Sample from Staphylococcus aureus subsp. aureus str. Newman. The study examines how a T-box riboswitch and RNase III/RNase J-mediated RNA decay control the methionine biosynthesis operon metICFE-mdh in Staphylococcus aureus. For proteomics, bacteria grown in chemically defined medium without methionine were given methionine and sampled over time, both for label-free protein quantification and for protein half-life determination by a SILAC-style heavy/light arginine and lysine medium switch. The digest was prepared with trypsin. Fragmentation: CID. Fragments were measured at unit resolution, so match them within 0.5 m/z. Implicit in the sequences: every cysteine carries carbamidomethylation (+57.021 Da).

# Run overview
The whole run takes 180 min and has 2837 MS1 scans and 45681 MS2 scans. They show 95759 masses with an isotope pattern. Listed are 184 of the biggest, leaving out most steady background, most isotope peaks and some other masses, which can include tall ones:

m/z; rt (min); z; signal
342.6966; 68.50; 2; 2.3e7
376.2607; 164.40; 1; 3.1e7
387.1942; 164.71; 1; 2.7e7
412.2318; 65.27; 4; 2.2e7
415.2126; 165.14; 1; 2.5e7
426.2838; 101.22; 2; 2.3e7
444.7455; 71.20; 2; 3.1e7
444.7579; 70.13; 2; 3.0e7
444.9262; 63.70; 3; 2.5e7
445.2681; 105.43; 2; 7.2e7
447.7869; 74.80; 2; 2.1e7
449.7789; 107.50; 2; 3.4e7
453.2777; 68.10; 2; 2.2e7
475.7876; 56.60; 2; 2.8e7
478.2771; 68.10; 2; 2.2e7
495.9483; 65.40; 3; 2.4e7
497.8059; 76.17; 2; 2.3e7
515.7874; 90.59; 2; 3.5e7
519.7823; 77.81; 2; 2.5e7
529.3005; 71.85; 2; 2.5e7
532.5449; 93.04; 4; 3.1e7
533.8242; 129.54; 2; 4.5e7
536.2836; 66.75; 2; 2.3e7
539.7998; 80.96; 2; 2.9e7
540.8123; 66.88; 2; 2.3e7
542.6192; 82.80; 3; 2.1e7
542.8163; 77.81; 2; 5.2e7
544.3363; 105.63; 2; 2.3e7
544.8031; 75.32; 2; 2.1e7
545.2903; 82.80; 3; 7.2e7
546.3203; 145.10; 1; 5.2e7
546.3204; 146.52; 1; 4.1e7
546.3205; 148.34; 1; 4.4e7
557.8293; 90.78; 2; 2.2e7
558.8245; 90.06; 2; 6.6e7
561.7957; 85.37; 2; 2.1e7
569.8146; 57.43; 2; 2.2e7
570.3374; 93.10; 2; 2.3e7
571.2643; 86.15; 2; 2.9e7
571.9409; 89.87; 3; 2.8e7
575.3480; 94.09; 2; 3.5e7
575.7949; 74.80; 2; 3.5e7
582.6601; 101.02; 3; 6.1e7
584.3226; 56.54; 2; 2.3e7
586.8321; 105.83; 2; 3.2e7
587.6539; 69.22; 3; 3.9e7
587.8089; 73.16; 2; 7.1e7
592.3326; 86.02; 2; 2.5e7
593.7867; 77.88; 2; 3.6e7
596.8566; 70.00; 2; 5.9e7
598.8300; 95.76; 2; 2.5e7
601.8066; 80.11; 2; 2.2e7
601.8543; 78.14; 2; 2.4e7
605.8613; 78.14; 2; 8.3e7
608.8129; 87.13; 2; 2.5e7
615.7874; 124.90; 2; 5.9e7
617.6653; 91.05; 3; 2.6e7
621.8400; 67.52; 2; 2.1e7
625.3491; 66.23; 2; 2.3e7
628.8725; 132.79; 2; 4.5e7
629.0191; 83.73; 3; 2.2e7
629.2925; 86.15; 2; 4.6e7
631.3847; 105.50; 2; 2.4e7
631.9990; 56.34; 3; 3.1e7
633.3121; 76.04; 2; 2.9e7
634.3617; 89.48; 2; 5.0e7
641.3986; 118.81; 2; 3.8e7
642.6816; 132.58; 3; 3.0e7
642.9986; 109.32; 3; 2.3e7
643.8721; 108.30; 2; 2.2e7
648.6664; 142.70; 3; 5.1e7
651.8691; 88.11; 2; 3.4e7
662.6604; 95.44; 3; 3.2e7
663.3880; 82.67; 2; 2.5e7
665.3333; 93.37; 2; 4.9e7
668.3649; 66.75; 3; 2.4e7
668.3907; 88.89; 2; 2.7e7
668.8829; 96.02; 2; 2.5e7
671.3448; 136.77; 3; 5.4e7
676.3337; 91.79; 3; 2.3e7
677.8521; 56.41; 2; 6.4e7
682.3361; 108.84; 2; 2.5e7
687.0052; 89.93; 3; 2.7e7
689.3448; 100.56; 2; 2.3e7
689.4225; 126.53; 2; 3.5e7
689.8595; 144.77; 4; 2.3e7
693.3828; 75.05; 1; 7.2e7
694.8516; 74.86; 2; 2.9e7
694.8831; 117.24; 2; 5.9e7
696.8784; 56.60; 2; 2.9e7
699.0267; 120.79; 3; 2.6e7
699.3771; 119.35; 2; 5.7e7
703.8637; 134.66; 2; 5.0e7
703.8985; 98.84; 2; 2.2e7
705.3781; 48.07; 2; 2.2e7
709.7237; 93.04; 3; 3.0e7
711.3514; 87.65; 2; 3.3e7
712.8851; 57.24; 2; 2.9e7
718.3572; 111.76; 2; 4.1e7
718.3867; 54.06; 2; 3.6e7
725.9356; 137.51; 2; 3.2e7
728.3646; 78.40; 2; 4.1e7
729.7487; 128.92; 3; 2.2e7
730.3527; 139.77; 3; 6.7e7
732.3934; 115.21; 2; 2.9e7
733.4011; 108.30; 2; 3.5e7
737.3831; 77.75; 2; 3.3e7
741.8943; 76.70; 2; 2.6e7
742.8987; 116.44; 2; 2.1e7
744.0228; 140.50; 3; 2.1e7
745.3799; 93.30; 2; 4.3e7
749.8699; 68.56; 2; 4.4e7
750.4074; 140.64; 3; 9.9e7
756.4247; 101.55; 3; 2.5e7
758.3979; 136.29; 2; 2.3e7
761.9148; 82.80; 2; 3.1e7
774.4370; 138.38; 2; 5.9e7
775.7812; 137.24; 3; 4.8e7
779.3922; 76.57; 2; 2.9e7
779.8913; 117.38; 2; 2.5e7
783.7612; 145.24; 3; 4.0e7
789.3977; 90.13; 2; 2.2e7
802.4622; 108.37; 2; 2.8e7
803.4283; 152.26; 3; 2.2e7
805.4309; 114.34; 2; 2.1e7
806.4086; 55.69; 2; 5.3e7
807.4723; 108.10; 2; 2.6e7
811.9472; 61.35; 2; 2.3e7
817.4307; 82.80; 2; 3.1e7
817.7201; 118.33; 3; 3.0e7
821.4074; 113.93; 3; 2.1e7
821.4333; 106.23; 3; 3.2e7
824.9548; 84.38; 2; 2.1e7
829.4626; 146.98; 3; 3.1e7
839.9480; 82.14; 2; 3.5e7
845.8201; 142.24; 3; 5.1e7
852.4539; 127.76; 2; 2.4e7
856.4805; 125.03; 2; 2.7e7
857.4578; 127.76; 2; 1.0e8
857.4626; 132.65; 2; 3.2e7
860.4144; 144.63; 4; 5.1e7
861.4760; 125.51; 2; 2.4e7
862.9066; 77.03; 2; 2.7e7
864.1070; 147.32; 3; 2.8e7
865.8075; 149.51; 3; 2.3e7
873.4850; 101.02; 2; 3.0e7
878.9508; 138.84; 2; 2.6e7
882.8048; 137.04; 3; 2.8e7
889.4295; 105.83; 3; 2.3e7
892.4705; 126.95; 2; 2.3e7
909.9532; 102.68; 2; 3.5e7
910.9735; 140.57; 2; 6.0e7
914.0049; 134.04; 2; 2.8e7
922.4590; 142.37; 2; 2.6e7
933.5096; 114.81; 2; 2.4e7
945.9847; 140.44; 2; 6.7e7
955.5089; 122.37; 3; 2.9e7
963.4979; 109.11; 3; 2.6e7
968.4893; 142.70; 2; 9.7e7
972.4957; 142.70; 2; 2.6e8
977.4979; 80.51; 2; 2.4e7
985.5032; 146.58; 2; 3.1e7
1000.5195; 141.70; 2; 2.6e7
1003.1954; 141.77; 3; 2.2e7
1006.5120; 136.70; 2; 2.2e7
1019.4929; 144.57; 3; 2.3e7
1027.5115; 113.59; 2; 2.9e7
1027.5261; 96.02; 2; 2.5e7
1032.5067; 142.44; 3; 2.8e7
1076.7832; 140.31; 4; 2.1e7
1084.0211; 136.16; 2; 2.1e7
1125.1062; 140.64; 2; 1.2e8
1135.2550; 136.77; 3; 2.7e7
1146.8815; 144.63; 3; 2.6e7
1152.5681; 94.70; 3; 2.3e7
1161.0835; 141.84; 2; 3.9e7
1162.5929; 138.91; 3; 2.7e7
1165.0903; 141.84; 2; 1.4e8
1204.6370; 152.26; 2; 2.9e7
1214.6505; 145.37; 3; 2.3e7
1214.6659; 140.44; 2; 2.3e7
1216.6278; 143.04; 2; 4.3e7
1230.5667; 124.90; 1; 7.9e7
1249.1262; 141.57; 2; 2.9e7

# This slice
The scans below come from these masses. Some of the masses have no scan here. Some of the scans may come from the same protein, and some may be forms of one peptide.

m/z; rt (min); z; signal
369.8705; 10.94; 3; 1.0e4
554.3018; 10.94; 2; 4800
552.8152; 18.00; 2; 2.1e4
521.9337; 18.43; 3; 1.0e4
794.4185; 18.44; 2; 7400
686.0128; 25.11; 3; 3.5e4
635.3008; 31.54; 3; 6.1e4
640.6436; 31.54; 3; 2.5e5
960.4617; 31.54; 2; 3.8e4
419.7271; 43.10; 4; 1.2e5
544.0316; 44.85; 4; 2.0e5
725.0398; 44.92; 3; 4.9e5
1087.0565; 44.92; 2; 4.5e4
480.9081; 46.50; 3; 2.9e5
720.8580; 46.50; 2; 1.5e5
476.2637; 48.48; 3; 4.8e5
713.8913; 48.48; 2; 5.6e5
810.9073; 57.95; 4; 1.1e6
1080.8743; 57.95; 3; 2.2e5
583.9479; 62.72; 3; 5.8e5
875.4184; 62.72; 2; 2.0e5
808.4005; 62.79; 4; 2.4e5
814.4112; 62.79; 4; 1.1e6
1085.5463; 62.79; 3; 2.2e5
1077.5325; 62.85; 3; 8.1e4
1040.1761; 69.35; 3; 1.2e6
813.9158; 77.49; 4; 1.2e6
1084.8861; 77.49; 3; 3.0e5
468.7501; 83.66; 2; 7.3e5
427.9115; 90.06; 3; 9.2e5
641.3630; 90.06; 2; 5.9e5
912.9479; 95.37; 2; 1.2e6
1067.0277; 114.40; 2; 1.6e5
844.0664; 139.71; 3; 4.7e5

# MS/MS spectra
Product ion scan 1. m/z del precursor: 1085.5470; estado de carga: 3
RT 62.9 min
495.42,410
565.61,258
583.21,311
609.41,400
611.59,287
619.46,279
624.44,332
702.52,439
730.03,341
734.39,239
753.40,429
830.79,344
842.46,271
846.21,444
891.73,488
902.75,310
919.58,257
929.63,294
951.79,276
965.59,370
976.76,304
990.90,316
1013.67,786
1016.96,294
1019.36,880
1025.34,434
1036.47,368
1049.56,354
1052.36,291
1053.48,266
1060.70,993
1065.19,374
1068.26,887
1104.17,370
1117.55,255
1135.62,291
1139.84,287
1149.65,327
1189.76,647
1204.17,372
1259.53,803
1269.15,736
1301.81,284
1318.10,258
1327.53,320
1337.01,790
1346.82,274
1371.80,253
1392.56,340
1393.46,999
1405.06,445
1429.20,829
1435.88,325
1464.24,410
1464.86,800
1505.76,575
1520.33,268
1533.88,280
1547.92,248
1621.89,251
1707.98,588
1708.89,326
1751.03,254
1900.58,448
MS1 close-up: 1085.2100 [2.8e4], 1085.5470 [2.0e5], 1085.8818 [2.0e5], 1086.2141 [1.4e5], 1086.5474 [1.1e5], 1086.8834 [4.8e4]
Fragment annotation: 619.46 is y(5), 495.42 is y(8)^2, 1060.70 is y(9), 1189.76 is y(10), 1505.76 is y(13), 1707.98 is y(15), 1025.34 is y(18)^2, 1104.17 is y(20)^2, 1139.84 is y(21)^2, 1204.17 is y(22)^2, 1337.01 is y(24)^2, 891.73 is y(24)^3, 1393.46 is y(25)^2, 929.63 is y(25)^3, 1429.20 is y(26)^2, 1464.24 is y(27)^2, 976.76 is y(27)^3, 1019.36 is y(28)^3, 1135.62 is b(11), 1547.92 is b(15), 702.52 is b(7)-17, 1708.89 is y(15) 13C
Match: AQQAAIK[Label:13C(6)15N(2)]EEASANNLSDTSQEAQEIQEAK[Label:13C(6)15N(2)]K[Label:13C(6)15N(2)]
Conf.: high
From: Uncharacterized protein (NWMN_1631, A0A0H3KH29)

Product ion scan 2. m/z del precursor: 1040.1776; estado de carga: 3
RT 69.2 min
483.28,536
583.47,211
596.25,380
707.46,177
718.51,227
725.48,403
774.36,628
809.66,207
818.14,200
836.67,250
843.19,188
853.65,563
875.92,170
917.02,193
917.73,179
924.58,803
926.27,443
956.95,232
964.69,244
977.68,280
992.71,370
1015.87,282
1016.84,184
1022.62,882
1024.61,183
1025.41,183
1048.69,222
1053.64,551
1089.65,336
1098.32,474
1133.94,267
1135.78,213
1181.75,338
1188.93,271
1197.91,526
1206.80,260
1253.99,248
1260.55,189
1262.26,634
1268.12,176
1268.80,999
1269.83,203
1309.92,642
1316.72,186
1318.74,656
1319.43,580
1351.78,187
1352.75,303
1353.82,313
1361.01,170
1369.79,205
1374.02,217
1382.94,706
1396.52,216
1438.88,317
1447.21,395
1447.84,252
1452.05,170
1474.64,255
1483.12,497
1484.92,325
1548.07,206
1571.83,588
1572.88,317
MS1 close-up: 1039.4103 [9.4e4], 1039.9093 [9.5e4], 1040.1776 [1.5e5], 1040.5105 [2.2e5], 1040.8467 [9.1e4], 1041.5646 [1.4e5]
Against scan 1, the neutral mass is about 136.11 Da lighter. Recurring here: scan 1's b(11) and b(15). Shifted by that mass: that scan's y(5) to 483.28 (y(4) here), y(9) to 924.58 (y(8) here), y(10) to 1053.64 (y(9) here), y(13) to 1369.79 (y(12) here), y(15) to 1571.83 (y(14) here).
Fragment annotation: 483.28 is y(4), 596.25 is y(5), 725.48 is y(6), 853.65 is y(7), 924.58 is y(8), 1053.64 is y(9), 1181.75 is y(10), 1369.79 is y(12), 1484.92 is y(13), 1571.83 is y(14), 843.19 is y(15)^2, 956.95 is y(17)^2, 992.71 is y(18)^2, 1361.01 is y(25)^2, 1396.52 is y(26)^2, 583.47 is b(6), 977.68 is b(9), 1048.69 is b(10), 1135.78 is b(11), 1206.80 is b(12), 1548.07 is b(15), 774.36 is b(15)^2, 818.14 is b(16)^2, 875.92 is b(17)^2, 926.27 is b(18)^2, 1098.32 is b(21)^2, 1133.94 is b(22)^2, 1197.91 is b(23)^2, 1262.26 is b(24)^2, 1318.74 is b(25)^2, 1382.94 is b(26)^2, 1447.21 is b(27)^2, 1483.12 is b(28)^2, 707.46 is y(6)-18, 917.02 is b(18)-18^2, 1024.61 is b(20)-18^2, 1309.92 is b(25)-18^2, 1374.02 is b(26)-18^2, 1268.80 is y(11) or y(23)^2, 1351.78 is y(12)-18 or y(25)-18^2, 1572.88 is y(14) 13C
Match: AQQAAIK[Label:13C(6)15N(2)]EEASANNLSDTSQEAQEIQEAK[Label:13C(6)15N(2)]
Conf.: high
From: Uncharacterized protein (NWMN_1631, A0A0H3KH29)

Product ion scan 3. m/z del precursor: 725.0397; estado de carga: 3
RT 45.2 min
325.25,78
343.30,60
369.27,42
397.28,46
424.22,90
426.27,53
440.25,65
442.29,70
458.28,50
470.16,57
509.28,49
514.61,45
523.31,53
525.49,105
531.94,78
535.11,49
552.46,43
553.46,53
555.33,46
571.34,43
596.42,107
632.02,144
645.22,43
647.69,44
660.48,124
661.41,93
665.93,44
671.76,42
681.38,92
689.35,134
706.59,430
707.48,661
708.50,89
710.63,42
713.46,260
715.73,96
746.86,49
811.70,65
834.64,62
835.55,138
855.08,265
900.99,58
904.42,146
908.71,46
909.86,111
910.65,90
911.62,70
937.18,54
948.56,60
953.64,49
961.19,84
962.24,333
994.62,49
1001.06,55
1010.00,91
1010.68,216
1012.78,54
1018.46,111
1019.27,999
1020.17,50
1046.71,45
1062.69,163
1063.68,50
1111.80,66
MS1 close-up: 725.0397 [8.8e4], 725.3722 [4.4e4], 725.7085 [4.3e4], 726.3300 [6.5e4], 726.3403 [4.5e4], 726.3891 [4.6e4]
Fragment annotation: 835.55 is y(7), 948.56 is y(8), 1062.69 is y(9), 531.94 is y(9)^2, 632.02 is y(11)^2, 811.70 is y(14)^2, 855.08 is y(15)^2, 904.42 is y(16)^2, 962.24 is y(17)^2, 1019.27 is y(18)^2, 552.46 is b(5), 681.38 is b(6), 1111.80 is b(10), 909.86 is b(16)^2, 1010.00 is b(18)^2 or y(18)-18^2, 1063.68 is y(9) 13C
Match: K[Label:13C(6)15N(2)]NDVSETETVNIDNK[Label:13C(6)15N(2)]DTVK[Label:13C(6)15N(2)]
Conf.: high
From: Uncharacterized protein (NWMN_1631, A0A0H3KH29)

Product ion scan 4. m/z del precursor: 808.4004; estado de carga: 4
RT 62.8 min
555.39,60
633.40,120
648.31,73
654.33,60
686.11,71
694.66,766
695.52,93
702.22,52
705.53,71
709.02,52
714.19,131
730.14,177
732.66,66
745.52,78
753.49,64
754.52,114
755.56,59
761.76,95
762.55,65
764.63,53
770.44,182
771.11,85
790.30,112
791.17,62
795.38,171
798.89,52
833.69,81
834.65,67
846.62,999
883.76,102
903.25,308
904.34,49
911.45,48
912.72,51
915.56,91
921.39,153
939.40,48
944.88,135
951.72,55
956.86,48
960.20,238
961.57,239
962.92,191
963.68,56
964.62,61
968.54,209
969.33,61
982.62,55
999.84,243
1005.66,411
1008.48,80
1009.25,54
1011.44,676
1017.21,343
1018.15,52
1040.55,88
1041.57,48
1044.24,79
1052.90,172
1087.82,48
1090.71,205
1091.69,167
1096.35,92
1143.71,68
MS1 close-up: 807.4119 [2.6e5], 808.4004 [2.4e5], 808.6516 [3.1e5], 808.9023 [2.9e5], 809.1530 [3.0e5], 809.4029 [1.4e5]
Relative to scan 1, the neutral mass is about 24.05 Da lighter. Moved by the same mass, divided by the ion's charge: that scan's y(24)^3 to 883.76, y(25)^3 to 921.39, y(28)^3 to 1011.44.
Fragment annotation: 846.62 is y(15)^2, 903.25 is y(16)^2, 960.20 is y(17)^2, 1017.21 is y(18)^2, 1052.90 is y(19)^2, 1096.35 is y(20)^2, 883.76 is y(24)^3, 921.39 is y(25)^3, 1011.44 is y(28)^3, 1040.55 is b(10), 714.19 is b(14)^2, 770.44 is b(15)^2, 1041.57 is b(10) 13C
Match: AQQAAIKEEASANNLSDTSQEAQEIQEAKK
Conf.: high
From: Uncharacterized protein (NWMN_1631, A0A0H3KH29)

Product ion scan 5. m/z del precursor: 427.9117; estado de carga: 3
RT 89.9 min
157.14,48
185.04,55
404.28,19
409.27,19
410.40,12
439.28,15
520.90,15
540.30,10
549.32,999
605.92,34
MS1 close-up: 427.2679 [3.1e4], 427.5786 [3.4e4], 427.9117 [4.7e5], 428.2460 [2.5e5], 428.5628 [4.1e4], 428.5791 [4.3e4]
Fragment annotation: 605.92 is y(10)^2, 157.14 is a(2), 549.32 is y(9)^2 or b(10)^2
Match: ALGYVETLLHR[Label:13C(6)15N(4)]
Conf.: high
From: DNA polymerase I (polA, A0A0H3K8Y7)

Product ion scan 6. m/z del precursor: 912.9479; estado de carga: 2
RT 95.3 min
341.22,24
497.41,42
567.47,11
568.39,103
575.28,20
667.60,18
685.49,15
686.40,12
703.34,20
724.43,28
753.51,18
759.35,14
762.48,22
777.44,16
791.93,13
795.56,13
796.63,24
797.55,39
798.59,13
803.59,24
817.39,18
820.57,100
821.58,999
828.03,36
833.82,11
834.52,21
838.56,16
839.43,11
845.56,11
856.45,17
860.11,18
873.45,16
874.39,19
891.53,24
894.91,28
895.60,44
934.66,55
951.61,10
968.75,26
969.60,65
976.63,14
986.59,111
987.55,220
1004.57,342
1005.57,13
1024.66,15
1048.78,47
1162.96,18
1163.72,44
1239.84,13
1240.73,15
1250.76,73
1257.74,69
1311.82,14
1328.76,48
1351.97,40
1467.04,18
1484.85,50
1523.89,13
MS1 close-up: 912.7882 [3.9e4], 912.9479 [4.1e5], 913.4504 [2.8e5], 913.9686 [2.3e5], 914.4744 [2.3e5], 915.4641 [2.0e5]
Fragment annotation: 497.41 is y(5), 568.39 is y(6), 724.43 is y(8), 821.58 is y(9), 934.66 is y(10), 1048.78 is y(11), 1163.72 is y(12), 1250.76 is y(13), 762.48 is y(16)^2, 828.03 is y(17)^2, 891.53 is b(9), 1004.57 is b(10), 1257.74 is b(13), 1328.76 is b(14), 1484.85 is b(16), 803.59 is y(9)-18, 986.59 is b(10)-18, 987.55 is b(10)-17, 1005.57 is b(10) 13C
Match: GLMGDTSDNIPGVAGVGEK[Label:13C(6)15N(2)]
Conf.: high
From: DNA polymerase I (polA, A0A0H3K8Y7)

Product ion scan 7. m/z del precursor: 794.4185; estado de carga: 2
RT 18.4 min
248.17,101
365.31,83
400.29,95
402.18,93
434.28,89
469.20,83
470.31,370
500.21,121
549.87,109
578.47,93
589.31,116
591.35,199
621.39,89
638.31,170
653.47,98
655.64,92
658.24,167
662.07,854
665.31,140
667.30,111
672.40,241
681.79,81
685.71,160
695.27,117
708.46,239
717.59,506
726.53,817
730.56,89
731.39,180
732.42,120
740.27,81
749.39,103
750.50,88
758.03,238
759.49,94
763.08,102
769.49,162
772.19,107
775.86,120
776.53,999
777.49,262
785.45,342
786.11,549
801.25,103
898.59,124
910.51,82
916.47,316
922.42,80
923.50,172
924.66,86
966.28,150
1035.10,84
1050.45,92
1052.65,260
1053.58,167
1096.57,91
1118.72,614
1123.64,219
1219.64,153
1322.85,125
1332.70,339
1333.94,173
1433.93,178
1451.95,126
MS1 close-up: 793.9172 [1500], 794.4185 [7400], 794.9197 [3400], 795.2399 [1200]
Fragment annotation: 470.31 is y(4), 672.40 is y(6), 923.50 is y(8), 1052.65 is y(9), 1123.64 is y(10), 1322.85 is y(12), 662.07 is y(12)^2, 726.53 is y(13)^2, 665.31 is b(6), 916.47 is b(8), 1118.72 is b(10), 1219.64 is b(11), 1332.70 is b(12), 248.17 is b(2)-18, 898.59 is b(8)-18, 717.59 is b(13)^2 or y(13)-18^2, 785.45 is precursor-18^2, 924.66 is y(8) 13C, 1053.58 is y(9) 13C
Match: K[Label:13C(6)15N(2)]EAQAEK[Label:13C(6)15N(2)]DSDTLTK[Label:13C(6)15N(2)]
Conf.: high
From: Uncharacterized protein (NWMN_1631, A0A0H3KH29)

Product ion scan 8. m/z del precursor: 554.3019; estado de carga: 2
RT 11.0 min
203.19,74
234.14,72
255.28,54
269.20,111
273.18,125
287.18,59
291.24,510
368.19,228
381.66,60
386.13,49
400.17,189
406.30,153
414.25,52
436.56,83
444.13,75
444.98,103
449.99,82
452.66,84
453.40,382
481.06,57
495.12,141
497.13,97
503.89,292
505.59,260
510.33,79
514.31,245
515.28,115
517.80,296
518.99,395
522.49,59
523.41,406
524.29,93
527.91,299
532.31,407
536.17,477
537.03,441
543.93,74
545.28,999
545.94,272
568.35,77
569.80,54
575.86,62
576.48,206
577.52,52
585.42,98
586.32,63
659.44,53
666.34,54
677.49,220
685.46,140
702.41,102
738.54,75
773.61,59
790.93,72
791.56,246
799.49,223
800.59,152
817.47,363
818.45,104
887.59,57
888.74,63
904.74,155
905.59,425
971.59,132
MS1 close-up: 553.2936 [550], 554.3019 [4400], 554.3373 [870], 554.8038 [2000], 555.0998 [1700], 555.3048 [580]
Fragment annotation: 291.24 is y(2), 406.30 is y(3), 576.48 is y(5), 677.49 is y(6), 791.56 is y(7), 905.59 is y(8), 453.40 is y(8)^2, 503.89 is y(9)^2, 203.19 is b(2), 532.31 is b(5), 702.41 is b(7), 817.47 is b(8), 659.44 is y(6)-18, 773.61 is y(7)-18, 887.59 is y(8)-18, 414.25 is b(4)-17, 514.31 is b(5)-18, 585.42 is b(6)-18, 685.46 is b(7)-17, 799.49 is b(8)-18, 545.28 is precursor-18^2, 577.52 is y(5) 13C, 818.45 is b(8) 13C
Match: TTNNTAVDK[Label:13C(6)15N(2)]K[Label:13C(6)15N(2)]
Conf.: high
From: Uncharacterized protein (NWMN_1631, A0A0H3KH29)

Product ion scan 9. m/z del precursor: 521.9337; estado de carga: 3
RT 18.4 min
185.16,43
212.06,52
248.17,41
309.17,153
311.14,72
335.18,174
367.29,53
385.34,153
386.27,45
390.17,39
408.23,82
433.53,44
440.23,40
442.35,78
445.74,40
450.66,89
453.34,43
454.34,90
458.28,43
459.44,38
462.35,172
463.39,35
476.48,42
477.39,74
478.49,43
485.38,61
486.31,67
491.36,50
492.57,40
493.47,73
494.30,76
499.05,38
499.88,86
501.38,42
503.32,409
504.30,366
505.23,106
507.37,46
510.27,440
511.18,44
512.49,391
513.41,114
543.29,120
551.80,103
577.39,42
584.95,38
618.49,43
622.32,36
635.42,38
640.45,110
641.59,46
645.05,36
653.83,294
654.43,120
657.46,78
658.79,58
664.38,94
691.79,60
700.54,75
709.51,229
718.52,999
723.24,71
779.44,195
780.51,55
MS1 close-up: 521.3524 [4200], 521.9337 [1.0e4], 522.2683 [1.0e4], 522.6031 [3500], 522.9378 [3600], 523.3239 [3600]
Fragment annotation: 248.17 is y(2), 462.35 is y(4), 577.39 is y(5), 664.38 is y(6), 779.44 is y(7), 454.34 is y(8)^2, 618.49 is y(11)^2, 653.83 is y(12)^2, 718.52 is y(13)^2, 657.46 is b(6), 450.66 is b(8)^2, 551.80 is b(10)^2, 640.45 is b(6)-17, 709.51 is b(13)^2 or y(13)-18^2, 463.39 is y(4) 13C, 641.59 is b(6)-17 13C, 780.51 is y(7) 13C
Match: KEAQAEKDSDTLTK
Conf.: high
From: Uncharacterized protein (NWMN_1631, A0A0H3KH29)

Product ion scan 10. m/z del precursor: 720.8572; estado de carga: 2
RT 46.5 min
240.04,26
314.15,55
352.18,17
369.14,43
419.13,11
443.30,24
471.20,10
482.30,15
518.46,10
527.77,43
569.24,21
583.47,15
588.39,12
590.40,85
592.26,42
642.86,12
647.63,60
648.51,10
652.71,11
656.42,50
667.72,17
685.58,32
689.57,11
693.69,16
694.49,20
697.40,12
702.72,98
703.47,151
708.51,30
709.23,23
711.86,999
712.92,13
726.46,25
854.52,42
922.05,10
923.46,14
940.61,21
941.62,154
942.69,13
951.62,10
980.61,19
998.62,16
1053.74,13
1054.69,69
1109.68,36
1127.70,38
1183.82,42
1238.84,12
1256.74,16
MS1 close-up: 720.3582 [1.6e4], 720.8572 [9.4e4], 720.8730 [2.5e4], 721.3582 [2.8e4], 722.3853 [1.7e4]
Fragment annotation: 314.15 is y(2), 443.30 is y(3), 590.40 is y(4), 726.46 is y(5), 854.52 is y(6), 941.62 is y(7), 1054.69 is y(8), 1183.82 is y(9), 656.42 is y(10)^2, 998.62 is b(8), 1127.70 is b(9), 1256.74 is b(10), 708.51 is y(5)-18, 647.63 is y(10)-18^2, 369.14 is b(3)-18, 569.24 is b(5)-18, 980.61 is b(8)-18, 1109.68 is b(9)-18, 711.86 is precursor-18^2, 942.69 is y(7) 13C
Match: EQELSQK[Label:13C(6)15N(2)]FEER[Label:13C(6)15N(4)]
Conf.: high
From: Uncharacterized protein (NWMN_1631, A0A0H3KH29)

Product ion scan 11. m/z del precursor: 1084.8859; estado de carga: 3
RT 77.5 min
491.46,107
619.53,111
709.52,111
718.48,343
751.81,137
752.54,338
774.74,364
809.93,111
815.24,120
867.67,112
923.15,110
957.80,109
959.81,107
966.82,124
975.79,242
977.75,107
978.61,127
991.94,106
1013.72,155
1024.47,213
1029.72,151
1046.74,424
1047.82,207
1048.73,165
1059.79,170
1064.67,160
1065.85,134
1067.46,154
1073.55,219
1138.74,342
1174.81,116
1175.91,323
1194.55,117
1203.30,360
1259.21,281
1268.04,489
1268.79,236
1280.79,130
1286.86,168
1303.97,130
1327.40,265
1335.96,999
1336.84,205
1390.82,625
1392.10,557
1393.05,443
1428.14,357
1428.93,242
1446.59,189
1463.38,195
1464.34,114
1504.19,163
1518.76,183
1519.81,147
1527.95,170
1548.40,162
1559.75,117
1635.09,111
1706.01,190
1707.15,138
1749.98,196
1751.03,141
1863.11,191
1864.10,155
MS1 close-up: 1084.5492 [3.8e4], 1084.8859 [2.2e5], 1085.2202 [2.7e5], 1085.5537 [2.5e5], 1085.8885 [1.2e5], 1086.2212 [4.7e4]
Fragment annotation: 491.46 is y(4), 619.53 is y(5), 1046.74 is y(9), 1175.91 is y(10), 1303.97 is y(11), 1390.82 is y(12), 752.54 is y(13)^2, 1706.01 is y(15), 1024.47 is y(18)^2, 1059.79 is y(19)^2, 1138.74 is y(21)^2, 1203.30 is y(22)^2, 1268.04 is y(23)^2, 1335.96 is y(24)^2, 1392.10 is y(25)^2, 1428.14 is y(26)^2, 1463.38 is y(27)^2, 977.75 is b(9), 774.74 is b(15)^2, 1635.09 is b(16), 1749.98 is b(17), 1863.11 is b(18), 1446.59 is b(27)^2, 1029.72 is y(9)-17, 1286.86 is y(11)-17, 975.79 is b(19)^2 or y(8), 1047.82 is y(9) 13C, 1707.15 is y(15) 13C, 1751.03 is b(17) 13C, 1864.10 is b(18) 13C
Match: AQQAAIK[Label:13C(6)15N(2)]EEASANNLSDISQEAQEVQEAK[Label:13C(6)15N(2)]K[Label:13C(6)15N(2)]
Conf.: high
From: Uncharacterized protein (NWMN_1631, A0A0H3KH29)

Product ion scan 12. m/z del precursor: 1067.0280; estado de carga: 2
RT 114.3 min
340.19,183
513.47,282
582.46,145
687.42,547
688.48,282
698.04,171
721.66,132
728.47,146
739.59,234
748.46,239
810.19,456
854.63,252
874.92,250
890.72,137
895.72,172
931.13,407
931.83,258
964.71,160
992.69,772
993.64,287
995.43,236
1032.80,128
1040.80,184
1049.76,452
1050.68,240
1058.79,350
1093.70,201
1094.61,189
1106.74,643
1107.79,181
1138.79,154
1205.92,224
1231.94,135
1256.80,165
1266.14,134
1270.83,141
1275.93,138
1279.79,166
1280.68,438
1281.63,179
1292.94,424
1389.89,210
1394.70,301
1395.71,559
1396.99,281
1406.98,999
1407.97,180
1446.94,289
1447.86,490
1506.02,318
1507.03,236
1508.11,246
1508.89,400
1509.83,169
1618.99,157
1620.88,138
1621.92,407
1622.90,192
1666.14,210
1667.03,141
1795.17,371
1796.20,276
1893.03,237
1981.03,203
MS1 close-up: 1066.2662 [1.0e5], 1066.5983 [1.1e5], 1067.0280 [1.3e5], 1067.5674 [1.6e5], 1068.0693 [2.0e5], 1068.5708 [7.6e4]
Fragment annotation: 513.47 is y(5), 739.59 is y(7), 854.63 is y(8), 1040.80 is y(10), 1446.94 is y(13), 687.42 is b(5), 964.71 is b(7), 1093.70 is b(8), 1279.79 is b(10), 1394.70 is b(11), 698.04 is b(11)^2, 1620.88 is b(13), 721.66 is y(7)-18, 688.48 is b(5) 13C
Match: R[Label:13C(6)15N(4)]YELDNYEADDIIGTLSK[Label:13C(6)15N(2)]
Conf.: medium
From: DNA polymerase I (polA, A0A0H3K8Y7), if the peptide is right

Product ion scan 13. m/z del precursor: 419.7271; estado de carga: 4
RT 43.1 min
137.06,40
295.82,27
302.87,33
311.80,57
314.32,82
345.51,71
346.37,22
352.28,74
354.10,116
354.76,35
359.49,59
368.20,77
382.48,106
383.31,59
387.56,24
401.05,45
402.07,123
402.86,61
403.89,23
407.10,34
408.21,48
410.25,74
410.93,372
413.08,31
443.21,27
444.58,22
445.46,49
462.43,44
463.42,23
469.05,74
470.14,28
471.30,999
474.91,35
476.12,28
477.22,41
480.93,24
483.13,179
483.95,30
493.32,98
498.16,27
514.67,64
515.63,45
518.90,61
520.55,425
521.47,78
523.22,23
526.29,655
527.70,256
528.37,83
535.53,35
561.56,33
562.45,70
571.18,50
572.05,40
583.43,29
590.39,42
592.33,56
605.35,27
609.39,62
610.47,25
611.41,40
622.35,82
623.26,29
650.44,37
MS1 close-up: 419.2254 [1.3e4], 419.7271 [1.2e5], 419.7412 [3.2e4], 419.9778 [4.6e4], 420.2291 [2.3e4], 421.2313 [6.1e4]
Compared with scan 10, the neutral mass is about 235.18 Da heavier. The peaks in common include scan 10's y(2), y(3) and y(4).
Fragment annotation: 314.32 is y(2), 443.21 is y(3), 590.39 is y(4), 471.30 is y(7)^2, 527.70 is y(8)^2, 526.29 is y(12)^3, 493.32 is b(4), 622.35 is b(5), 623.26 is b(5) 13C
Match: VK[Label:13C(6)15N(2)]EQELSQK[Label:13C(6)15N(2)]FEER[Label:13C(6)15N(4)]
Conf.: high
From: Uncharacterized protein (NWMN_1631, A0A0H3KH29)

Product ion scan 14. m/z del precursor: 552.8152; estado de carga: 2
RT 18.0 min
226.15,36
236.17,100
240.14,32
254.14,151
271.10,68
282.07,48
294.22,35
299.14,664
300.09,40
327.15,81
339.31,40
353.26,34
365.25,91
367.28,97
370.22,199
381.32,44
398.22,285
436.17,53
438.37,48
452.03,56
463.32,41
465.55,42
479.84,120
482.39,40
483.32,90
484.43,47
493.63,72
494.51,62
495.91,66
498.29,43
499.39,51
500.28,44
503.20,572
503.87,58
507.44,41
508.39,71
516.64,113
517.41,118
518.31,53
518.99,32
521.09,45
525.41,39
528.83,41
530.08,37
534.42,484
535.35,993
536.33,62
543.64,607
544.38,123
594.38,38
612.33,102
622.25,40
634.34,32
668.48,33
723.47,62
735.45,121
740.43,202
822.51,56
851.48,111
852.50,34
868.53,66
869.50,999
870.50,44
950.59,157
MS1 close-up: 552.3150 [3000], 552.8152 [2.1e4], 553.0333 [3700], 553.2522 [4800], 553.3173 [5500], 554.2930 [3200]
Fragment annotation: 370.22 is y(3), 483.32 is y(4), 612.33 is y(5), 740.43 is y(6), 869.50 is y(7), 503.20 is y(8)^2, 236.17 is b(2), 365.25 is b(3), 735.45 is b(6), 822.51 is b(7), 950.59 is b(8), 353.26 is y(3)-17, 723.47 is y(6)-17, 851.48 is y(7)-18, 543.64 is precursor-18^2, 870.50 is y(7) 13C
Match: VK[Label:13C(6)15N(2)]EQELSQK[Label:13C(6)15N(2)]
Conf.: high
From: Uncharacterized protein (NWMN_1631, A0A0H3KH29)

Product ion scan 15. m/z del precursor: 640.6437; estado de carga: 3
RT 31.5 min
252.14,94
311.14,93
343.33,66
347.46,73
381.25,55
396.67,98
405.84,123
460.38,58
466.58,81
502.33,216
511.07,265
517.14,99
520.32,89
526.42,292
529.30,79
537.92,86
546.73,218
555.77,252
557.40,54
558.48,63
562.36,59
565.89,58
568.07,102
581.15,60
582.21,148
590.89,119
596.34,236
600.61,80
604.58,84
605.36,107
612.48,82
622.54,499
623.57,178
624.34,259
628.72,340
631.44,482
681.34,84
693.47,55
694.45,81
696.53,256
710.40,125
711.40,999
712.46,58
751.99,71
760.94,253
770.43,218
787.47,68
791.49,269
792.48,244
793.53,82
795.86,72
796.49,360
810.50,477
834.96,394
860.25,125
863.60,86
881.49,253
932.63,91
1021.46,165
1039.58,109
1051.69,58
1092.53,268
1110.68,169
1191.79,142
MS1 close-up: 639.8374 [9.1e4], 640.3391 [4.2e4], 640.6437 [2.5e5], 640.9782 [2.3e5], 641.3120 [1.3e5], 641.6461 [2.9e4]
Fragment annotation: 252.14 is y(2), 381.25 is y(3), 624.34 is y(5), 711.40 is y(6), 810.50 is y(7), 405.84 is y(7)^2, 696.53 is y(13)^2, 760.94 is y(14)^2, 796.49 is y(15)^2, 529.30 is b(5), 1110.68 is b(11), 555.77 is b(11)^2, 605.36 is b(12)^2, 770.43 is b(15)^2, 834.96 is b(16)^2, 693.47 is y(6)-18, 751.99 is y(14)-18^2, 787.47 is y(15)-18^2, 311.14 is b(3)-18, 1092.53 is b(11)-18, 596.34 is b(12)-18^2, 520.32 is y(10)^2 or b(10)^2, 881.49 is y(8) or b(8), 1039.58 is y(10) or b(10), 712.46 is y(6) 13C
Match: EAQAETDK[Label:13C(6)15N(2)]SAAVSNEEPK[Label:13C(6)15N(2)]
Conf.: high
From: Uncharacterized protein (NWMN_1631, A0A0H3KH29)

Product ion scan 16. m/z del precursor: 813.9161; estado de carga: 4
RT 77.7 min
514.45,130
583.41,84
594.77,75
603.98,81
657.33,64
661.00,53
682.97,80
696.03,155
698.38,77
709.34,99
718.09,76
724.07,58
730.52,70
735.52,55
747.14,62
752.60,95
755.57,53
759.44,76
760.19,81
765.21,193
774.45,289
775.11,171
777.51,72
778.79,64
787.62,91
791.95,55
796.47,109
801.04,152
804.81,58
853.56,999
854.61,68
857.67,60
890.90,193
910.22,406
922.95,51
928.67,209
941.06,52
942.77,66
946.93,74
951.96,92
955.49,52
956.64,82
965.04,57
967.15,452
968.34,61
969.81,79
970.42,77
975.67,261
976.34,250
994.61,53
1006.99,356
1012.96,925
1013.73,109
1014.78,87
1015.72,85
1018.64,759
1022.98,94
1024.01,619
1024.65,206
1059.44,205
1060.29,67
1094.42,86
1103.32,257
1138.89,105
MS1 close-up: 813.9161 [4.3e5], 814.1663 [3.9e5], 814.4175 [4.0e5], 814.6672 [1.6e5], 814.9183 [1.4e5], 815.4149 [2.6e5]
Same neutral mass as scan 11, at another charge and at about the same time. The peaks in common include that scan's b(15)^2, y(13)^2, y(18)^2, y(19)^2 and y(21)^2.
Fragment annotation: 696.03 is y(12)^2, 752.60 is y(13)^2, 853.56 is y(15)^2, 910.22 is y(16)^2, 967.15 is y(17)^2, 1024.01 is y(18)^2, 1059.44 is y(19)^2, 1103.32 is y(20)^2, 1138.89 is y(21)^2, 890.90 is y(24)^3, 928.67 is y(25)^3, 1018.64 is y(28)^3, 583.41 is b(6), 603.98 is b(12)^2, 774.45 is b(15)^2, 975.67 is y(8) or b(19)^2
Match: AQQAAIK[Label:13C(6)15N(2)]EEASANNLSDISQEAQEVQEAK[Label:13C(6)15N(2)]K[Label:13C(6)15N(2)]
Conf.: high
From: Uncharacterized protein (NWMN_1631, A0A0H3KH29)

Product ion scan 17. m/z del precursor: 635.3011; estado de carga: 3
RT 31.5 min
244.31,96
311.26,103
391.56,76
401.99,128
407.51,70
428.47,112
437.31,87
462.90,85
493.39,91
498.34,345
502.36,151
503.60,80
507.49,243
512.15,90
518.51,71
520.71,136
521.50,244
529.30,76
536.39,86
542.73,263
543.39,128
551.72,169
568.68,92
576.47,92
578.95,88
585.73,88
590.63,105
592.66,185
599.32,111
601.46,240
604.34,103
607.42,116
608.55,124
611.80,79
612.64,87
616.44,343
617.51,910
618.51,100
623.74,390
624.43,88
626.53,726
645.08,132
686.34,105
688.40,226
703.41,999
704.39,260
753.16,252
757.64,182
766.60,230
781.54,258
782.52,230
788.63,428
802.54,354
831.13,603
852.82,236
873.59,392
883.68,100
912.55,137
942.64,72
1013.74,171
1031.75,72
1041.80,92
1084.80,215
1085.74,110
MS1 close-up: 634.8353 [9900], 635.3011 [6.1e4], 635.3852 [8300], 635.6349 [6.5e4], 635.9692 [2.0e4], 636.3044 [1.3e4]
Compared with scan 15, the neutral mass is about 16.03 Da lighter. Shared peaks include scan 15's b(5). Moved by the same mass, divided by the ion's charge: that scan's y(13)^2 to 688.40, y(14)^2 to 753.16, y(15)^2 to 788.63.
Fragment annotation: 244.31 is y(2), 502.36 is y(4), 616.44 is y(5), 703.41 is y(6), 802.54 is y(7), 401.99 is y(7)^2, 873.59 is y(8), 688.40 is y(13)^2, 753.16 is y(14)^2, 788.63 is y(15)^2, 852.82 is y(16)^2, 529.30 is b(5), 601.46 is b(12)^2, 645.08 is b(13)^2, 766.60 is b(15)^2, 831.13 is b(16)^2, 311.26 is b(3)-18, 942.64 is b(9)-18, 757.64 is b(15)-18^2, 437.31 is b(8)^2 or y(8)^2, 507.49 is b(10)-18^2 or y(10)-18^2, 704.39 is y(6) 13C
Match: EAQAETDKSAAVSNEEPK
Conf.: high
From: Uncharacterized protein (NWMN_1631, A0A0H3KH29)

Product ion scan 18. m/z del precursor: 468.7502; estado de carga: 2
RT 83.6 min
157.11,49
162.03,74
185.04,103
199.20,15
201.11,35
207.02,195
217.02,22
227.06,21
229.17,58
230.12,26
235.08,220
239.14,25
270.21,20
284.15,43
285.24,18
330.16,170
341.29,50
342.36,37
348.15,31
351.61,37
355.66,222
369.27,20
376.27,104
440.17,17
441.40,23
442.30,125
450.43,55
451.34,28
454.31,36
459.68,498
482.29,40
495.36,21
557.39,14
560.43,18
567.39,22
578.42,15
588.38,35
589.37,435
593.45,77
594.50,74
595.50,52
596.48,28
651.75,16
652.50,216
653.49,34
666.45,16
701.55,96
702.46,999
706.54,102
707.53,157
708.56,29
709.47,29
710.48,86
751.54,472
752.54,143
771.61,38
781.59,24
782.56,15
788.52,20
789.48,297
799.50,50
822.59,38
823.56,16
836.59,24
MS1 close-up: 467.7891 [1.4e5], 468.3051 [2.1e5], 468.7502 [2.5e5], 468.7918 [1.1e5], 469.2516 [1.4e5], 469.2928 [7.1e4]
Fragment annotation: 284.15 is y(2), 341.29 is y(3), 442.30 is y(4), 589.37 is y(5), 702.46 is y(6), 789.48 is y(7), 235.08 is b(2), 348.15 is b(3), 495.36 is b(4), 330.16 is b(3)-18, 207.02 is a(2), 459.68 is precursor-18^2
Match: FSLFTGEK[Label:13C(6)15N(2)]
Conf.: high
From: DNA polymerase I (polA, A0A0H3K8Y7)

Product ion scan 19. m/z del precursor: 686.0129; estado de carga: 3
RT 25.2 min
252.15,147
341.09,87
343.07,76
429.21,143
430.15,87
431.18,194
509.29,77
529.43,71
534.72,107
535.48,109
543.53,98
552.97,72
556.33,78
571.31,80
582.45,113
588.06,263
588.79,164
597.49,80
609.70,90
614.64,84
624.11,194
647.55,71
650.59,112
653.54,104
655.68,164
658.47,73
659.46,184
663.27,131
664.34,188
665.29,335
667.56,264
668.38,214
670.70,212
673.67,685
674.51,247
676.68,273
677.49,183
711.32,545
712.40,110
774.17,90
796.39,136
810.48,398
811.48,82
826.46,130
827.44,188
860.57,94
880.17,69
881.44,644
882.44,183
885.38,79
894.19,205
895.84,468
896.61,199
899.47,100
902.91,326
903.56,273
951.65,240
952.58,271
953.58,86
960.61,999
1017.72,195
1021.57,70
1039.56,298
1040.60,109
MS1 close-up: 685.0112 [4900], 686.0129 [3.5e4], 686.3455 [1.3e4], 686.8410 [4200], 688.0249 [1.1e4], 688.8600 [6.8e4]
Relative to scan 15, this peptide measures about 136.11 Da heavier. The peaks in common include that scan's y(2), y(6), y(7) and y(15)^2. Shifted by that mass, divided by the ion's charge: that scan's b(5) to 665.29 (b(6) here), b(11)^2 to 624.11 (b(12)^2 here), b(12)^2 to 673.67 (b(13)^2 here), b(16)^2 to 902.91 (b(17)^2 here).
Fragment annotation: 252.15 is y(2), 711.32 is y(6), 810.48 is y(7), 952.58 is y(9), 1039.56 is y(10), 796.39 is y(15)^2, 860.57 is y(16)^2, 895.84 is y(17)^2, 960.61 is y(18)^2, 665.29 is b(6), 509.29 is b(9)^2, 552.97 is b(10)^2, 624.11 is b(12)^2, 673.67 is b(13)^2, 774.17 is b(15)^2, 902.91 is b(17)^2, 1021.57 is y(10)-18, 664.34 is b(13)-18^2, 588.79 is b(11)^2 or y(11)^2, 881.44 is y(8) or b(8), 951.65 is b(18)^2 or y(18)-18^2, 712.40 is y(6) 13C, 811.48 is y(7) 13C, 953.58 is y(9) 13C, 1040.60 is y(10) 13C
Match: K[Label:13C(6)15N(2)]EAQAETDK[Label:13C(6)15N(2)]SAAVSNEEPK[Label:13C(6)15N(2)]
Conf.: high
From: Uncharacterized protein (NWMN_1631, A0A0H3KH29)

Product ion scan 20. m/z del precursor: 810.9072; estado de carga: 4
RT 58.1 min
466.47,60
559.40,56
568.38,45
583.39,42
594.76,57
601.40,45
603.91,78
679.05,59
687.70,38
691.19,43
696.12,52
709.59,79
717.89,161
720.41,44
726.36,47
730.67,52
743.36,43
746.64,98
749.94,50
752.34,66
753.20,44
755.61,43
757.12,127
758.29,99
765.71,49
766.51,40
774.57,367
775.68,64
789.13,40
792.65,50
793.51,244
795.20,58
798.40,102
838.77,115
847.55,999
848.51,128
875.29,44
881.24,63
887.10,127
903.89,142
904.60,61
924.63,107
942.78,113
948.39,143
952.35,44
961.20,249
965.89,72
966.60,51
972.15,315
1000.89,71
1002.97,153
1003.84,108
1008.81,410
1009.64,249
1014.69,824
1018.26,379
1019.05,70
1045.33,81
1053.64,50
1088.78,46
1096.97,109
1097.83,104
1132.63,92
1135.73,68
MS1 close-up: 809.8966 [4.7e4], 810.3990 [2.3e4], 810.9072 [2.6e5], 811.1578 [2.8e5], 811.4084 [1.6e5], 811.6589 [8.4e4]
Fragment annotation: 746.64 is y(13)^2, 903.89 is y(16)^2, 961.20 is y(17)^2, 1018.26 is y(18)^2, 1053.64 is y(19)^2, 1096.97 is y(20)^2, 1132.63 is y(21)^2, 798.40 is y(22)^3, 887.10 is y(24)^3, 924.63 is y(25)^3, 948.39 is y(26)^3, 972.15 is y(27)^3, 1014.69 is y(28)^3, 583.39 is b(6), 1135.73 is b(11), 717.89 is b(14)^2, 774.57 is b(15)^2, 601.40 is y(5)-18, 847.55 is y(7) or y(15)^2
Match: AQQAAIK[Label:13C(6)15N(2)]EEASANNLSDTSQEAQEVQEAK[Label:13C(6)15N(2)]K[Label:13C(6)15N(2)]
Conf.: high
From: Uncharacterized protein (NWMN_1631, A0A0H3KH29)

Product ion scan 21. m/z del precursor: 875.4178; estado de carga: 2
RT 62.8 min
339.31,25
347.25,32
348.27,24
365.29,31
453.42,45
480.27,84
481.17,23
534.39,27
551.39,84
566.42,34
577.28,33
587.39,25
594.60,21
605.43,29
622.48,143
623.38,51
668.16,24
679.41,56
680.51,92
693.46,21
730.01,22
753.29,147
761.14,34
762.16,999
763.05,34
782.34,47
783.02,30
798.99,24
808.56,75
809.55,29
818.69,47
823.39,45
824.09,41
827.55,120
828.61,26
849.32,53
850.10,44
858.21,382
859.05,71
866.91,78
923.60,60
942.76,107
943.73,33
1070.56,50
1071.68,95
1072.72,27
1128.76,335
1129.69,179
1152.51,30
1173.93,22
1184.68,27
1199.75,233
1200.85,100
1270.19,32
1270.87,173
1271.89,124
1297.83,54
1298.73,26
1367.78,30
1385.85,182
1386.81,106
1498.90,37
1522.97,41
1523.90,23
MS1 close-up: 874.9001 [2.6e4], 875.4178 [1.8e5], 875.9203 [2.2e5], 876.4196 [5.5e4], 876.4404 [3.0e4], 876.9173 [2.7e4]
Fragment annotation: 339.31 is y(3), 453.42 is y(4), 566.42 is y(5), 680.51 is y(6), 827.55 is y(7), 942.76 is y(8), 1071.68 is y(9), 1128.76 is y(10), 1199.75 is y(11), 1270.87 is y(12), 1385.85 is y(13), 693.46 is y(13)^2, 1522.97 is y(14), 762.16 is y(14)^2, 818.69 is y(15)^2, 365.29 is b(3), 480.27 is b(4), 551.39 is b(5), 622.48 is b(6), 679.41 is b(7), 808.56 is b(8), 923.60 is b(9), 1070.56 is b(10), 1184.68 is b(11), 1297.83 is b(12), 1498.90 is b(14), 1367.78 is y(13)-18, 753.29 is y(14)-18^2, 534.39 is b(5)-17, 605.43 is b(6)-17, 594.60 is a(6), 481.17 is b(4) 13C, 623.38 is b(6) 13C, 828.61 is y(7) 13C, 943.73 is y(8) 13C, 1072.72 is y(9) 13C, 1129.69 is y(10) 13C, 1200.85 is y(11) 13C, 1271.89 is y(12) 13C, 1298.73 is b(12) 13C, 1386.81 is y(13) 13C, 1523.90 is y(14) 13C
Match: NIHDAAGEDFNINSPK[Label:13C(6)15N(2)]
Conf.: high
From: DNA polymerase I (polA, A0A0H3K8Y7)

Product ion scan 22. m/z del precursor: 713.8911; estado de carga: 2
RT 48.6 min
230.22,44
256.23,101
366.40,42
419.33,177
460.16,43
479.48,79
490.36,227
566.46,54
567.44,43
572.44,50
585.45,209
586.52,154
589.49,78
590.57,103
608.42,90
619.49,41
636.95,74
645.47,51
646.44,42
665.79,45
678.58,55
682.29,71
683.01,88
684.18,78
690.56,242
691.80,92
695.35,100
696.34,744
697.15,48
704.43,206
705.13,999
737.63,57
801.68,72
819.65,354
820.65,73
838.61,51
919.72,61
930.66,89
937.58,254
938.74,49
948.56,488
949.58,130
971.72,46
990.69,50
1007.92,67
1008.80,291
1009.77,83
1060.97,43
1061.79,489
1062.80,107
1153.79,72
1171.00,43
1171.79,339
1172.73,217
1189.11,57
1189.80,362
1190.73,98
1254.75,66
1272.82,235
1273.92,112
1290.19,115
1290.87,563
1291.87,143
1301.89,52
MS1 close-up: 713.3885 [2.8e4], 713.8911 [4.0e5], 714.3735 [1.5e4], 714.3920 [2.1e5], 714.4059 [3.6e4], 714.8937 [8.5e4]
Fragment annotation: 256.23 is y(2), 419.33 is y(3), 490.36 is y(4), 589.49 is y(5), 690.56 is y(6), 819.65 is y(7), 948.56 is y(8), 1061.79 is y(9), 1189.80 is y(10), 1290.87 is y(11), 366.40 is b(3), 479.48 is b(4), 608.42 is b(5), 737.63 is b(6), 838.61 is b(7), 937.58 is b(8), 1008.80 is b(9), 1171.79 is b(10), 1272.82 is b(11), 572.44 is y(5)-17, 801.68 is y(7)-18, 930.66 is y(8)-18, 590.57 is b(5)-18, 919.72 is b(8)-18, 990.69 is b(9)-18, 1153.79 is b(10)-18, 1254.75 is b(11)-18, 705.13 is precursor-18^2, 938.74 is b(8) 13C, 949.58 is y(8) 13C, 1009.77 is b(9) 13C, 1062.80 is y(9) 13C, 1172.73 is b(10) 13C, 1190.73 is y(10) 13C, 1273.92 is b(11) 13C, 1291.87 is y(11) 13C
Match: K[Label:13C(6)15N(2)]TQLEETVAYTK[Label:13C(6)15N(2)]
Conf.: high
From: Uncharacterized protein (NWMN_1631, A0A0H3KH29)

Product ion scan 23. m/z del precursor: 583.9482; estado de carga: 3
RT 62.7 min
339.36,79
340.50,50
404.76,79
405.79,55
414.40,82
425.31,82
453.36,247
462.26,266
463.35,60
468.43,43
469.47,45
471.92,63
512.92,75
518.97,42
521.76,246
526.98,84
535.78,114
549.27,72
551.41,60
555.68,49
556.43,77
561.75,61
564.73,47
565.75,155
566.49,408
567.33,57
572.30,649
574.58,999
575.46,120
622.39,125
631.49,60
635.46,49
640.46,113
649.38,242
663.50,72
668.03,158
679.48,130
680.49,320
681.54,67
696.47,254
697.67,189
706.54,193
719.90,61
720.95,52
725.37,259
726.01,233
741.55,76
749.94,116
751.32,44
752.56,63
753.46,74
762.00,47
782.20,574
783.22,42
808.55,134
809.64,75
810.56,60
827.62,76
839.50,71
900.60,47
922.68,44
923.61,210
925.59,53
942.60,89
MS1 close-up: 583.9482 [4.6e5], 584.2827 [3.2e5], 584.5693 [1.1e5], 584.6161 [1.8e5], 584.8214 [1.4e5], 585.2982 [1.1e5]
The same neutral mass as scan 21, at another charge and at about the same time. The peaks in common include that scan's b(9), y(3), y(4), y(5), y(6), y(7), y(8) and y(14)^2.
Fragment annotation: 339.36 is y(3), 453.36 is y(4), 566.49 is y(5), 680.49 is y(6), 827.62 is y(7), 414.40 is y(7)^2, 942.60 is y(8), 471.92 is y(8)^2, 762.00 is y(14)^2, 551.41 is b(5), 622.39 is b(6), 679.48 is b(7), 808.55 is b(8), 404.76 is b(8)^2, 923.61 is b(9), 535.78 is b(10)^2, 649.38 is b(12)^2, 706.54 is b(13)^2, 749.94 is b(14)^2, 663.50 is y(6)-17, 526.98 is b(10)-18^2, 640.46 is b(12)-18^2, 462.26 is b(9)^2 or b(4)-18, 567.33 is y(5) 13C, 681.54 is y(6) 13C
Match: NIHDAAGEDFNINSPK[Label:13C(6)15N(2)]
Conf.: high
From: DNA polymerase I (polA, A0A0H3K8Y7)

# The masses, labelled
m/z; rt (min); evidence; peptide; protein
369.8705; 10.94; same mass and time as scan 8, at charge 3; TTNNTAVDK[Label:13C(6)15N(2)]K[Label:13C(6)15N(2)]; Uncharacterized protein (A0A0H3KH29)
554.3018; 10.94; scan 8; TTNNTAVDK[Label:13C(6)15N(2)]K[Label:13C(6)15N(2)]; Uncharacterized protein (A0A0H3KH29)
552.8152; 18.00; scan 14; VK[Label:13C(6)15N(2)]EQELSQK[Label:13C(6)15N(2)]; Uncharacterized protein (A0A0H3KH29)
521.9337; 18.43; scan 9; KEAQAEKDSDTLTK; Uncharacterized protein (A0A0H3KH29)
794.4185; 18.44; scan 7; K[Label:13C(6)15N(2)]EAQAEK[Label:13C(6)15N(2)]DSDTLTK[Label:13C(6)15N(2)]; Uncharacterized protein (A0A0H3KH29)
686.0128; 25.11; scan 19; K[Label:13C(6)15N(2)]EAQAETDK[Label:13C(6)15N(2)]SAAVSNEEPK[Label:13C(6)15N(2)]; Uncharacterized protein (A0A0H3KH29)
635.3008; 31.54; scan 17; EAQAETDKSAAVSNEEPK; Uncharacterized protein (A0A0H3KH29)
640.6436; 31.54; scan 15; EAQAETDK[Label:13C(6)15N(2)]SAAVSNEEPK[Label:13C(6)15N(2)]; Uncharacterized protein (A0A0H3KH29)
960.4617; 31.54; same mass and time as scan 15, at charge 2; EAQAETDK[Label:13C(6)15N(2)]SAAVSNEEPK[Label:13C(6)15N(2)]; Uncharacterized protein (A0A0H3KH29)
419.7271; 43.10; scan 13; VK[Label:13C(6)15N(2)]EQELSQK[Label:13C(6)15N(2)]FEER[Label:13C(6)15N(4)]; Uncharacterized protein (A0A0H3KH29)
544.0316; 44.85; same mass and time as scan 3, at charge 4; K[Label:13C(6)15N(2)]NDVSETETVNIDNK[Label:13C(6)15N(2)]DTVK[Label:13C(6)15N(2)]; Uncharacterized protein (A0A0H3KH29)
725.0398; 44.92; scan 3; K[Label:13C(6)15N(2)]NDVSETETVNIDNK[Label:13C(6)15N(2)]DTVK[Label:13C(6)15N(2)]; Uncharacterized protein (A0A0H3KH29)
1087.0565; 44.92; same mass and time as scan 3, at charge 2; K[Label:13C(6)15N(2)]NDVSETETVNIDNK[Label:13C(6)15N(2)]DTVK[Label:13C(6)15N(2)]; Uncharacterized protein (A0A0H3KH29)
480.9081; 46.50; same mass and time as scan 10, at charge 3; EQELSQK[Label:13C(6)15N(2)]FEER[Label:13C(6)15N(4)]; Uncharacterized protein (A0A0H3KH29)
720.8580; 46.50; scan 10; EQELSQK[Label:13C(6)15N(2)]FEER[Label:13C(6)15N(4)]; Uncharacterized protein (A0A0H3KH29)
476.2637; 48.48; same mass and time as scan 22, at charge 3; K[Label:13C(6)15N(2)]TQLEETVAYTK[Label:13C(6)15N(2)]; Uncharacterized protein (A0A0H3KH29)
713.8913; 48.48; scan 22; K[Label:13C(6)15N(2)]TQLEETVAYTK[Label:13C(6)15N(2)]; Uncharacterized protein (A0A0H3KH29)
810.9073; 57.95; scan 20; AQQAAIK[Label:13C(6)15N(2)]EEASANNLSDTSQEAQEVQEAK[Label:13C(6)15N(2)]K[Label:13C(6)15N(2)]; Uncharacterized protein (A0A0H3KH29)
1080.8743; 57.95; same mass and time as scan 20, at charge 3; AQQAAIK[Label:13C(6)15N(2)]EEASANNLSDTSQEAQEVQEAK[Label:13C(6)15N(2)]K[Label:13C(6)15N(2)]; Uncharacterized protein (A0A0H3KH29)
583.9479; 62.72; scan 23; NIHDAAGEDFNINSPK[Label:13C(6)15N(2)]; polA
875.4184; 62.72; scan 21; NIHDAAGEDFNINSPK[Label:13C(6)15N(2)]; polA
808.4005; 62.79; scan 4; AQQAAIKEEASANNLSDTSQEAQEIQEAKK; Uncharacterized protein (A0A0H3KH29)
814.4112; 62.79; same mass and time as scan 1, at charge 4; AQQAAIK[Label:13C(6)15N(2)]EEASANNLSDTSQEAQEIQEAK[Label:13C(6)15N(2)]K[Label:13C(6)15N(2)]; Uncharacterized protein (A0A0H3KH29)
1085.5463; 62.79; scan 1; AQQAAIK[Label:13C(6)15N(2)]EEASANNLSDTSQEAQEIQEAK[Label:13C(6)15N(2)]K[Label:13C(6)15N(2)]; Uncharacterized protein (A0A0H3KH29)
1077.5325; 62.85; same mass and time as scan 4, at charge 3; AQQAAIKEEASANNLSDTSQEAQEIQEAKK; Uncharacterized protein (A0A0H3KH29)
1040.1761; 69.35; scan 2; AQQAAIK[Label:13C(6)15N(2)]EEASANNLSDTSQEAQEIQEAK[Label:13C(6)15N(2)]; Uncharacterized protein (A0A0H3KH29)
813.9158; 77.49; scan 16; AQQAAIK[Label:13C(6)15N(2)]EEASANNLSDISQEAQEVQEAK[Label:13C(6)15N(2)]K[Label:13C(6)15N(2)]; Uncharacterized protein (A0A0H3KH29)
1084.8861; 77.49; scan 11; AQQAAIK[Label:13C(6)15N(2)]EEASANNLSDISQEAQEVQEAK[Label:13C(6)15N(2)]K[Label:13C(6)15N(2)]; Uncharacterized protein (A0A0H3KH29)
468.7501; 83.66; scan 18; FSLFTGEK[Label:13C(6)15N(2)]; polA
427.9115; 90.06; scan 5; ALGYVETLLHR[Label:13C(6)15N(4)]; polA
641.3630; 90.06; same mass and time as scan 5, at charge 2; ALGYVETLLHR[Label:13C(6)15N(4)]; polA
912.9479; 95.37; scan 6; GLMGDTSDNIPGVAGVGEK[Label:13C(6)15N(2)]; polA
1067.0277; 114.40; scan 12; R[Label:13C(6)15N(4)]YELDNYEADDIIGTLSK[Label:13C(6)15N(2)] (uncertain); polA, if the peptide is right
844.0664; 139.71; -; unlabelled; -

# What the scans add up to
- Scans 1, 2, 3, 4, 7, 8, 9, 10, 11, 13, 14, 15, 16, 17, 19, 20 and 22: 13 peptides of Uncharacterized protein (NWMN_1631, A0A0H3KH29). These scans cover residues 59-83, 102-130, 155-202, 208-237, 261-303, 367-385 and 404-413 of its 505 residues.
- Scans 5, 6, 18, 21 and 23: 4 peptides of DNA polymerase I (polA, A0A0H3K8Y7). These scans cover residues 181-199, 336-343, 518-533 and 759-769 of its 876 residues. Scan 12 may belong here too.